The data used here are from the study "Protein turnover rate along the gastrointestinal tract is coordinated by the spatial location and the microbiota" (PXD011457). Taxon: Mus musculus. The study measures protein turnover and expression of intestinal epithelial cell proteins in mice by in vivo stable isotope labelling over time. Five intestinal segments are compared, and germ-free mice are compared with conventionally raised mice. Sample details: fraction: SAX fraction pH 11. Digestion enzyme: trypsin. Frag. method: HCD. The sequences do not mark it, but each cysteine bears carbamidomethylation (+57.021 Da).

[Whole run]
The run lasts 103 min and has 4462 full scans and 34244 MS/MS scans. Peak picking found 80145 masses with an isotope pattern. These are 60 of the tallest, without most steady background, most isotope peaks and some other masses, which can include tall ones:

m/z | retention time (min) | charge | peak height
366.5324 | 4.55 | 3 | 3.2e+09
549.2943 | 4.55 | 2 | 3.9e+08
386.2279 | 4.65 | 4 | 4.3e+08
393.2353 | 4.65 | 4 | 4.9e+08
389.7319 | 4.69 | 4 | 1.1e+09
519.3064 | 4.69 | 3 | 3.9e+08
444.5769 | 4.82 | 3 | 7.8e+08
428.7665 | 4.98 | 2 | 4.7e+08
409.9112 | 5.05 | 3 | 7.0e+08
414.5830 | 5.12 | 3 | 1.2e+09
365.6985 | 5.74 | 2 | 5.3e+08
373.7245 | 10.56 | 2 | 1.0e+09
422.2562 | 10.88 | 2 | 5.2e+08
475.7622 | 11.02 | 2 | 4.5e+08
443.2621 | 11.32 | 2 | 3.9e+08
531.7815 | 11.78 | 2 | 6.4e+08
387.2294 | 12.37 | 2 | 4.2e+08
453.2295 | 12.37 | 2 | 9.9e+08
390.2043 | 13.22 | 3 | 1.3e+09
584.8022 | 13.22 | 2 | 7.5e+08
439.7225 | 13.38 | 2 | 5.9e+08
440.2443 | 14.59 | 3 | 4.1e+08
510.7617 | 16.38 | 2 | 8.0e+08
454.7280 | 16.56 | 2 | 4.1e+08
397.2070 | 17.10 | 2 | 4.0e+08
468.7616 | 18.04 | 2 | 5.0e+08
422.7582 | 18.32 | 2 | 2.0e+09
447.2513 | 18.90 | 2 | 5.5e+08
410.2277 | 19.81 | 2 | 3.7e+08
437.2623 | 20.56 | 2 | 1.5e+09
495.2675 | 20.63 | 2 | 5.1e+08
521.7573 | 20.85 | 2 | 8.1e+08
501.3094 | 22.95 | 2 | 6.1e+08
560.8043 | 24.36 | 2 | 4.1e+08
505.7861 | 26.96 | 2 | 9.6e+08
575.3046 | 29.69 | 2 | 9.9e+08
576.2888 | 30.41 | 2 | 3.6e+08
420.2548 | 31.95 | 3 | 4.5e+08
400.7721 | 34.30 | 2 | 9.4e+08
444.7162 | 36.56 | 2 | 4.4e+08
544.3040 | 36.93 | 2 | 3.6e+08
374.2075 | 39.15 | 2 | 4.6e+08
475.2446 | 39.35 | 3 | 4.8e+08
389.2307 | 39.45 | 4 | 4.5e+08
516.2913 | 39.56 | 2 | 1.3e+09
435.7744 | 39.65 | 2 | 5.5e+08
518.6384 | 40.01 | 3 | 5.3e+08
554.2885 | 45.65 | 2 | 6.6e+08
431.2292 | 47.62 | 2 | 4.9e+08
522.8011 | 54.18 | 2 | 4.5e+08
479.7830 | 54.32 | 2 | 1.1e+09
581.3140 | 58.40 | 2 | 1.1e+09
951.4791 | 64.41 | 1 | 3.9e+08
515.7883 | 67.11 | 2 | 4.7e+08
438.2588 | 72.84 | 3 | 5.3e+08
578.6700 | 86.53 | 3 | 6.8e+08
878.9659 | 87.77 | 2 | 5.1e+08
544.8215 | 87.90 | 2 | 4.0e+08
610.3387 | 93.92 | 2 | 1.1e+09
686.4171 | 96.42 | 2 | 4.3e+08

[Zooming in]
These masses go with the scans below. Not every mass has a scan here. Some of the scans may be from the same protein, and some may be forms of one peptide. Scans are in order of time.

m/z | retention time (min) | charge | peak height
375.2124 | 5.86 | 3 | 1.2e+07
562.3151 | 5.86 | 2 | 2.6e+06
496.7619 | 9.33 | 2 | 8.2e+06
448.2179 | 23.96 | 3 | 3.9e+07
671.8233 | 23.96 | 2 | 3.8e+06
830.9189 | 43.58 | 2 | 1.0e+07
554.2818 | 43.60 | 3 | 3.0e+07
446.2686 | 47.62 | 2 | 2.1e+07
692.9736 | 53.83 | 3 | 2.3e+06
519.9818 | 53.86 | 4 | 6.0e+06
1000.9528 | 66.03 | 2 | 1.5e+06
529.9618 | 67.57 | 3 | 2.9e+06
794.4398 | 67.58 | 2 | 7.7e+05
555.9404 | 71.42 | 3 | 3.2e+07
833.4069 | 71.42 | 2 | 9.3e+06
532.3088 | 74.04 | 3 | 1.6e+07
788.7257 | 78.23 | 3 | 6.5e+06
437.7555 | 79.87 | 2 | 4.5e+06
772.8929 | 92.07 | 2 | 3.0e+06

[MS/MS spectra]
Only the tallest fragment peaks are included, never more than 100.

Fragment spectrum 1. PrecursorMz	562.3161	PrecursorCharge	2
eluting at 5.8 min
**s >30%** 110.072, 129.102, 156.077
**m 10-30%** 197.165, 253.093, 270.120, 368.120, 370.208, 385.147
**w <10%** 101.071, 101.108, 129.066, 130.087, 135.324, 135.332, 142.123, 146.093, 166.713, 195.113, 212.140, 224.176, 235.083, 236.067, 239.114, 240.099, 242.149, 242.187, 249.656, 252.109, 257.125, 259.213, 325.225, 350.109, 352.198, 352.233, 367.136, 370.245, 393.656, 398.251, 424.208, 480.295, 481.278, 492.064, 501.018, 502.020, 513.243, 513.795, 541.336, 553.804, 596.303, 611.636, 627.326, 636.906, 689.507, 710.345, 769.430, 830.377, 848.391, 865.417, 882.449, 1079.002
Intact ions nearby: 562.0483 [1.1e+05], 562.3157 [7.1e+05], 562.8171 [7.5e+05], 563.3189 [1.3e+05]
Likeliest peptide: KIQQLKN[Deamidated]NH
Probability: 0.98
Ion assignments:
immonium Q	101.071
a_1	101.108
immonium H	110.072
y_1	156.077
b_2-H2O	224.176
IQ internal	242.149
b_2	242.187
b_4^2	249.656
y_2-H2O	252.109
y_2-NH3	253.093
y_4^2	257.125
y_2	270.120
b_3-H2O	352.233
y_3-H2O	367.136
y_3-NH3	368.120
IQQ internal	370.208
b_3	370.245
y_3	385.147
b_4-H2O	480.295
b_4-NH3	481.278
y_4	513.243
p-NH3^2	553.804
y_7-NH3	865.417
y_7	882.449

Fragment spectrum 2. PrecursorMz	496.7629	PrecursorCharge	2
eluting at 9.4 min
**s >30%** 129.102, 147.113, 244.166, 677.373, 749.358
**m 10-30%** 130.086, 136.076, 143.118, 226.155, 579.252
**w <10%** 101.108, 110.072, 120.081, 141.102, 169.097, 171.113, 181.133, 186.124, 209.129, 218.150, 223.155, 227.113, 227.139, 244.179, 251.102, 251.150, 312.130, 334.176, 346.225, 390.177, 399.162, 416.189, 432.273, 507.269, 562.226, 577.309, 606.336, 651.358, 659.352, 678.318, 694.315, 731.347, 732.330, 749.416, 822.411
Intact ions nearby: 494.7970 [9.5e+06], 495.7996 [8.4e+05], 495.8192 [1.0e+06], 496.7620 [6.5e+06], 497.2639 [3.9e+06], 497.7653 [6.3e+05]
Likeliest peptide: AVYSRGDPK
Probability: 0.99
Ion assignments:
immonium K	101.108
y_1-H2O	129.102
y_1-NH3	130.086
immonium Y	136.076
a_2	143.118
y_1	147.113
b_2	171.113
y_2-H2O	226.155
y_2-NH3	227.139
y_2	244.166
YS internal	251.102
b_3	334.176
SRGD internal	416.189
b_5	577.309
y_6	659.352
b_7-H2O	731.347
b_7-NH3	732.330
b_7	749.358
y_7	822.411

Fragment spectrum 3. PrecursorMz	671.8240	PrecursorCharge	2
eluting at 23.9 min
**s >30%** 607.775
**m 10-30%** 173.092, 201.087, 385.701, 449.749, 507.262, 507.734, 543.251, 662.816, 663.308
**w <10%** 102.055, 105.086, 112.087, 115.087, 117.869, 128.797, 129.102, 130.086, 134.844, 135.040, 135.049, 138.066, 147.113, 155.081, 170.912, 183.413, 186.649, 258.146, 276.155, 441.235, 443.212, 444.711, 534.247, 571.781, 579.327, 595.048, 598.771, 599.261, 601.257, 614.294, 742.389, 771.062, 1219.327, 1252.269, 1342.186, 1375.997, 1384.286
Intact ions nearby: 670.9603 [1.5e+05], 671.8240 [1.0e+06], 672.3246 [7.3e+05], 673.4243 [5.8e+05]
Likeliest peptide: AEEDRYFREK
Probability: 0.99
Ion assignments:
immonium E	102.055
immonium R-NH3	112.087
y_1-H2O	129.102
y_1-NH3	130.086
y_1	147.113
a_2	173.092
b_2	201.087
y_2-H2O	258.146
y_2	276.155
y_6-NH3^2	441.235
y_6^2	449.749
y_7^2	507.262
b_8^2	534.247
y_8^2	571.781
y_4	579.327
b_9^2	598.771
b_5	601.257
p-H2O^2	662.816
p-NH3^2	663.308
y_5	742.389

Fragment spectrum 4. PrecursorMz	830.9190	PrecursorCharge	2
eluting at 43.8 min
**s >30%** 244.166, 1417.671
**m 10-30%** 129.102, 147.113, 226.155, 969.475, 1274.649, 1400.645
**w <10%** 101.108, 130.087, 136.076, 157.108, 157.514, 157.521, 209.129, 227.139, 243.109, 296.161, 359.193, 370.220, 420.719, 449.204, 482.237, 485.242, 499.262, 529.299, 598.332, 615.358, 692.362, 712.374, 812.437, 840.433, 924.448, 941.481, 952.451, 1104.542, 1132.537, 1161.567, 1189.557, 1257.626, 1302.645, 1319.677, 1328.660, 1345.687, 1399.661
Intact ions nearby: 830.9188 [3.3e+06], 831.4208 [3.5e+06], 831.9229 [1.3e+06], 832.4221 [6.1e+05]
Likeliest peptide: RAAAEVNQEYGLDPK
Probability: 0.99
Ion assignments:
immonium K	101.108
y_1-H2O	129.102
y_1-NH3	130.087
immonium Y	136.076
y_1	147.113
y_2-H2O	226.155
y_2-NH3	227.139
NQ internal	243.109
y_2	244.166
y_3	359.193
b_4	370.220
b_8^2	420.719
YGLD internal	449.204
b_5-NH3	482.237
b_9^2	485.242
b_5	499.262
y_5	529.299
b_6	598.332
y_6	692.362
b_7	712.374
a_8	812.437
b_8	840.433
a_9	941.481
b_9-NH3	952.451
b_9	969.475
a_10	1104.542
b_10	1132.537
a_11	1161.567
b_11	1189.557
a_12	1274.649
b_12	1302.645
b_13-H2O	1399.661
b_13-NH3	1400.645
b_13	1417.671

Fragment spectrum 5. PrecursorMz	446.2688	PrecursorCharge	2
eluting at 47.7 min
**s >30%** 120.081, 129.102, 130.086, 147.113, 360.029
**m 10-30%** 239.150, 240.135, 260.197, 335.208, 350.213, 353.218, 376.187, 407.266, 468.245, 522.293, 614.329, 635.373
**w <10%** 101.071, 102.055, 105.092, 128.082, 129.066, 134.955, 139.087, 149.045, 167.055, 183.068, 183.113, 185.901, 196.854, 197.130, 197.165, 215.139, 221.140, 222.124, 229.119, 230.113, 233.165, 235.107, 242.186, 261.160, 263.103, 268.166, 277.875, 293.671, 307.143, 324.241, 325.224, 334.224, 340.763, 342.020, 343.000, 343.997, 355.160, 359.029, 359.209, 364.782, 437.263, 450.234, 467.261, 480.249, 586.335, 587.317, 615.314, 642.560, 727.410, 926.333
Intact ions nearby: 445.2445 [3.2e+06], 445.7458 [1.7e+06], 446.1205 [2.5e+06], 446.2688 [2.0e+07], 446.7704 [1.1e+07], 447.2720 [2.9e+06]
Likeliest peptide: QKLDFLK
Probability: 0.98
Ion assignments:
a_1	101.071
immonium F	120.081
y_1-H2O	129.102
y_1-NH3	130.086
y_1	147.113
LD internal	229.119
FL-CO internal	233.165
DF-CO internal	235.107
b_2-H2O	239.150
b_2-NH3	240.135
y_2-H2O	242.186
y_2	260.197
FL internal	261.160
DF internal	263.103
b_3-NH3	353.218
LDF internal	376.187
y_3	407.266
p-H2O^2	437.263
b_4-H2O	467.261
b_4-NH3	468.245
y_4	522.293
b_5-H2O	614.329
b_5-NH3	615.314
y_5	635.373
b_6-H2O	727.410

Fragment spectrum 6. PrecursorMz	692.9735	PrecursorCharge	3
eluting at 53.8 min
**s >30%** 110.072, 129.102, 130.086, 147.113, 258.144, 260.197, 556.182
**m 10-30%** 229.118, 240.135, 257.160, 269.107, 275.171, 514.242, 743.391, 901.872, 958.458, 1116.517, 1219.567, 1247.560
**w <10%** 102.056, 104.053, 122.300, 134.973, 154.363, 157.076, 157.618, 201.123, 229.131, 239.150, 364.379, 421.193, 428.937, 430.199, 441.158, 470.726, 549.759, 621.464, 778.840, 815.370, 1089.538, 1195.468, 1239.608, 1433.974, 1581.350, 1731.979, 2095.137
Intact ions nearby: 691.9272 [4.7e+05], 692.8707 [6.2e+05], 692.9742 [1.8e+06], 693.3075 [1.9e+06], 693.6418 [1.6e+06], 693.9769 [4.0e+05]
Likeliest peptide: MHARDFTVSAMHGDMDQK
Probability: 0.90
Ion assignments:
immonium M	104.053
immonium H	110.072
y_1-H2O	129.102
y_1-NH3	130.086
y_1	147.113
TV internal	201.123
y_2-H2O	257.160
y_2-NH3	258.144
b_2	269.107
y_2	275.171
b_7-H2O^2	421.193
b_7^2	430.199
MHGD internal	441.158
b_8-H2O^2	470.726
b_9-H2O^2	514.242
b_10-H2O^2	549.759
b_14^2	778.840
b_16^2	901.872
b_8	958.458
b_10	1116.517
a_11	1219.567
b_11	1247.560

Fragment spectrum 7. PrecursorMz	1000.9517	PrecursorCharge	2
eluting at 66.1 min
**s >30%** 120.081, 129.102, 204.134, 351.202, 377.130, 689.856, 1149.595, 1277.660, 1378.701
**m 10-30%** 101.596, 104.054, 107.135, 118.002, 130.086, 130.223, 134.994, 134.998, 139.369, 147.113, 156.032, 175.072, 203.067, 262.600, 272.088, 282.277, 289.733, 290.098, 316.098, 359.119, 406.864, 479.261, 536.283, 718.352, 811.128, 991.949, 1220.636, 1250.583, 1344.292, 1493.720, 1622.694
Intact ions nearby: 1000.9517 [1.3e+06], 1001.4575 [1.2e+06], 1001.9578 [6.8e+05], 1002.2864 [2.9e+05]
Likeliest peptide: SSDSMDTGAGSIREAGGAFGK
Probability: 0.99
Ion assignments:
immonium M	104.054
immonium F	120.081
y_1-H2O	129.102
y_1-NH3	130.086
y_1	147.113
b_2	175.072
SD internal	203.067
y_2	204.134
b_3-H2O	272.088
b_3	290.098
y_3	351.202
b_4-H2O	359.119
b_4	377.130
y_5	479.261
y_6	536.283
y_15^2	689.856
y_8-H2O	718.352
p-H2O^2	991.949
y_12	1149.595
y_13	1220.636
y_14	1277.660
y_15	1378.701
y_16	1493.720

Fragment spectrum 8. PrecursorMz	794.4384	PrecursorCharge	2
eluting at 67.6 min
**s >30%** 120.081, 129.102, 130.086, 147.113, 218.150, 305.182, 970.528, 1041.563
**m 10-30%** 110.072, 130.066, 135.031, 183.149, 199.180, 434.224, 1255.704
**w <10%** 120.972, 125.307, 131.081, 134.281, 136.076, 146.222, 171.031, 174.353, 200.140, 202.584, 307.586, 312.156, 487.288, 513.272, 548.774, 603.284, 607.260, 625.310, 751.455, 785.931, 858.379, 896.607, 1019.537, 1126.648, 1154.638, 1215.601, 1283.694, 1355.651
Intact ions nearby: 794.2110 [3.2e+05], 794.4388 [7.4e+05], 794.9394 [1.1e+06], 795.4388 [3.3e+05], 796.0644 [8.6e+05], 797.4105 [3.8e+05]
Likeliest peptide: LLRLGNSTDALESAK
Probability: 0.90
Ion assignments:
y_1-H2O	129.102
y_1-NH3	130.086
y_1	147.113
a_2	199.180
y_2-H2O	200.140
y_2	218.150
y_3	305.182
y_4	434.224
p-NH3^2	785.931
b_9	970.528
b_10	1041.563
a_12	1255.704
b_12	1283.694

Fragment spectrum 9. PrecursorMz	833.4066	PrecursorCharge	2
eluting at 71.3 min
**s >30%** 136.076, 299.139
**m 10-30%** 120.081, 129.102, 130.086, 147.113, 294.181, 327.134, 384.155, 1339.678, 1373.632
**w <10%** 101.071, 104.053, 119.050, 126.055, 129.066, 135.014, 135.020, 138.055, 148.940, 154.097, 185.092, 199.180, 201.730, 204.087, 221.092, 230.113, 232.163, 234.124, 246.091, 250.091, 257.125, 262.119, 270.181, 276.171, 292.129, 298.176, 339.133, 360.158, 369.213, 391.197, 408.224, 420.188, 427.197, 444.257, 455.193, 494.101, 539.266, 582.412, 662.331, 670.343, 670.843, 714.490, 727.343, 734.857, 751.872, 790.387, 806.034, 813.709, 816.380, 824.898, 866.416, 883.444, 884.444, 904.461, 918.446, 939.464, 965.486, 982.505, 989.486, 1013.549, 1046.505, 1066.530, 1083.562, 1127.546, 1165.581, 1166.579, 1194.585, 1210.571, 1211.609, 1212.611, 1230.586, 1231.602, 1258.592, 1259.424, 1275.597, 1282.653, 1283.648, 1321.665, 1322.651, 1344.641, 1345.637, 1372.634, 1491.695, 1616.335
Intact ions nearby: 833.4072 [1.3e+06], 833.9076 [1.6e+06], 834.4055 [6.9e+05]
Likeliest peptide: YYGAQTVRSTMNFK
Probability: 0.99
Ion assignments:
immonium Q	101.071
immonium M	104.053
immonium F	120.081
GA internal	129.066
y_1-H2O	129.102
y_1-NH3	130.086
immonium Y	136.076
y_1	147.113
YG internal	221.092
QT internal	230.113
NF-CO internal	234.124
MN internal	246.091
GAQ internal	257.125
NF internal	262.119
y_2-H2O	276.171
YGA internal	292.129
y_2	294.181
a_2	299.139
b_2	327.134
b_3	384.155
y_3-NH3	391.197
y_3	408.224
YGAQ internal	420.188
a_4	427.197
TVRS internal	444.257
b_4	455.193
y_4	539.266
y_12^2	670.343
y_12^2 M+1	670.843
y_6	727.343
y_13^2	751.872
p-NH3^2	824.898
y_7-NH3	866.416
y_7	883.444
y_7 M+1	884.444
b_8	939.464
y_8-NH3	965.486
y_8	982.505
y_9-NH3	1066.530
y_9	1083.562
b_10	1127.546
y_10-NH3	1194.585
y_10	1211.609
y_10 M+1	1212.611
a_11	1230.586
b_11	1258.592
y_11	1282.653
y_11 M+1	1283.648
y_12-H2O	1321.665
y_12-NH3	1322.651
y_12	1339.678
a_12	1344.641
a_12 M+1	1345.637
b_12	1372.634
b_12 M+1	1373.632

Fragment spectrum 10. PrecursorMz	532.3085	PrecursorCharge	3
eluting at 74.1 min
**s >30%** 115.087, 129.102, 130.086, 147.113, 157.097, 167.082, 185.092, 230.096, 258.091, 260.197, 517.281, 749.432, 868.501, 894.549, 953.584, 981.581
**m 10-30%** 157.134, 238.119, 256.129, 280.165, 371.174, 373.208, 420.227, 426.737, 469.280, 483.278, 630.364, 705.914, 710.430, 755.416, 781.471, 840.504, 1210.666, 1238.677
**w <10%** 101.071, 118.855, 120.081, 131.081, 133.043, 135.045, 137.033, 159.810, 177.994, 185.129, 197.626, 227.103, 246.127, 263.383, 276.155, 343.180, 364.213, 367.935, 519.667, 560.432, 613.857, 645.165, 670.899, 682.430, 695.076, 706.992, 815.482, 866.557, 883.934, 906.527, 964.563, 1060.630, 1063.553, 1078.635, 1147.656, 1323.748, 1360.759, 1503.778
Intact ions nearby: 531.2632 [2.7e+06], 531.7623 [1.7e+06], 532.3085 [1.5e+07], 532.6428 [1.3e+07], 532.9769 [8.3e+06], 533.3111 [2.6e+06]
Likeliest peptide: PSAIQQRAILPCIK
Probability: 0.50
Next best: PSAIQQRAIIPCIK (prob. 0.50)
Ion assignments for the leading candidate:
immonium Q	101.071
y_1-H2O	129.102
y_1-NH3	130.086
immonium C(cam)	133.043
y_1	147.113
a_2	157.097
AI-CO internal	157.134
b_2-H2O	167.082
b_2	185.092
AI internal	185.129
PC-CO internal	230.096
b_3-H2O	238.119
b_3	256.129
PC internal	258.091
y_2	260.197
LPC internal	371.174
y_3	420.227
b_8^2	426.737
b_9^2	483.278
y_4	517.281
y_10^2	613.857
y_5	630.364
y_12^2	705.914
y_13^2	749.432
b_10-H2O	1060.630
b_10	1078.635

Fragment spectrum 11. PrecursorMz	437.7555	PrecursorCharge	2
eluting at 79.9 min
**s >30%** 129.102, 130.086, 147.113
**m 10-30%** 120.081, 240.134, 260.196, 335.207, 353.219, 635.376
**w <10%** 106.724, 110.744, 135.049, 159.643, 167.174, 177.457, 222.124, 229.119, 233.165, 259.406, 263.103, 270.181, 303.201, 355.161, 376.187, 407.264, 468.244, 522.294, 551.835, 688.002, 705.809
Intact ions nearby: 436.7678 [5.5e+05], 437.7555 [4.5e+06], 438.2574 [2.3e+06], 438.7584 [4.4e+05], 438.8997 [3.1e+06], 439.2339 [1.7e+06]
Relative to scan 5, the neutral mass is about 17.03 Da lighter. Recurring here: that scan's y_1, y_2, y_3, y_4 and y_5.
Likeliest peptide: [Gln->pyro-Glu]-QKLDFLK
Probability: 0.99
Ion assignments:
immonium F	120.081
y_1-H2O	129.102
y_1-NH3	130.086
y_1	147.113
b_2-H2O	222.124
LD internal	229.119
b_2	240.134
y_2	260.196
DF internal	263.103
b_3-H2O	335.207
b_3	353.219
LDF internal	376.187
y_3	407.264
b_4	468.244
y_4	522.294
y_5	635.376

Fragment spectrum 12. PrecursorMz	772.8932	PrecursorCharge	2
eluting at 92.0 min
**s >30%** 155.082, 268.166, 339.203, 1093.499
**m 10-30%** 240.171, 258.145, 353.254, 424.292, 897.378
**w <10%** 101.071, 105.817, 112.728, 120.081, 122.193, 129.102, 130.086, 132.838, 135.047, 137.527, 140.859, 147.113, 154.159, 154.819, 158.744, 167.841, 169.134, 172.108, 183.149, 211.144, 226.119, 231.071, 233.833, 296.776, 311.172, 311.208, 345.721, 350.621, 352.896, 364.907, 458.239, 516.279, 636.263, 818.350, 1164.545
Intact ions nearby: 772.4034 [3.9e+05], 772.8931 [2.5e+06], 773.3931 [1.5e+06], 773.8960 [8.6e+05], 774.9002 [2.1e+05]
Likeliest peptide: LPGLAPVNFCAEEK
Probability: 0.99
Ion assignments:
immonium F	120.081
y_1-H2O	129.102
y_1-NH3	130.086
y_1	147.113
PG internal	155.082
a_2	183.149
b_2	211.144
a_3	240.171
y_2-H2O	258.145
b_3	268.166
PVN internal	311.172
PGLA internal	339.203
PVNF internal	458.239
y_5	636.263
y_7	897.378
y_9	1093.499
y_10	1164.545

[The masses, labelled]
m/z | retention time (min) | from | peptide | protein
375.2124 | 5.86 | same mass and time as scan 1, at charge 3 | KIQQLKN[Deamidated]NH | Atp5if1
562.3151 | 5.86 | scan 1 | KIQQLKN[Deamidated]NH | Atp5if1
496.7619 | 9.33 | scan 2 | AVYSRGDPK | Cyp4b1
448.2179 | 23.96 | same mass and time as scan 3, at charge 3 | AEEDRYFREK | Atp5if1
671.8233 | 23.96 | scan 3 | AEEDRYFREK | Atp5if1
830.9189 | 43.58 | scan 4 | RAAAEVNQEYGLDPK | Fh
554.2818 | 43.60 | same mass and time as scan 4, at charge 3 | RAAAEVNQEYGLDPK | Fh
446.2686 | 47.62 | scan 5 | QKLDFLK | Tm9sf2
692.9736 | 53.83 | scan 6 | MHARDFTVSAMHGDMDQK | Eif4a1
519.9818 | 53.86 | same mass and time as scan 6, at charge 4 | MHARDFTVSAMHGDMDQK | Eif4a1
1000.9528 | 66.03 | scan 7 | SSDSMDTGAGSIREAGGAFGK | Atp5if1
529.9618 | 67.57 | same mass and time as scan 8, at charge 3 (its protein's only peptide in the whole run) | LLRLGNSTDALESAK | Pex11b (rests on one peptide)
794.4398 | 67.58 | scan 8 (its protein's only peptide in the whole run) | LLRLGNSTDALESAK | Pex11b (rests on one peptide)
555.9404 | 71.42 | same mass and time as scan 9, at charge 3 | YYGAQTVRSTMNFK | Fh
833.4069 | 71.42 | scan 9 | YYGAQTVRSTMNFK | Fh
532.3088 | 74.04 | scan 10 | PSAIQQRAILPCIK (I or L uncertain) | Eif4a1 (or a close relative)
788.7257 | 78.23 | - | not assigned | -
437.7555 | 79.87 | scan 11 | [Gln->pyro-Glu]-QKLDFLK | Tm9sf2
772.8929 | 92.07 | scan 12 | LPGLAPVNFCAEEK | Tm9sf2

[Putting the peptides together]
- Scans 1, 3 and 7: 3 peptides of ATPase inhibitor, mitochondrial (Atp5if1, O35143). These scans cover residues 29-49, 53-62 and 98-106 of its 106 residues.
- Scans 4 and 9: 2 peptides of Fumarate hydratase, mitochondrial (Fh, P97807). These scans cover residues 64-77 and 98-112 of its 507 residues.
- Scans 5, 11 and 12: 2 peptides of Transmembrane 9 superfamily member 2 (Tm9sf2, P58021). These scans cover residues 38-51 and 136-142 of its 662 residues.
- Scans 6 and 10: 2 peptides of Eukaryotic initiation factor 4A-I (Eif4a1, P60843). These scans cover residues 55-68 and 292-309 of its 406 residues. 1 of the peptides could also come from a close relative.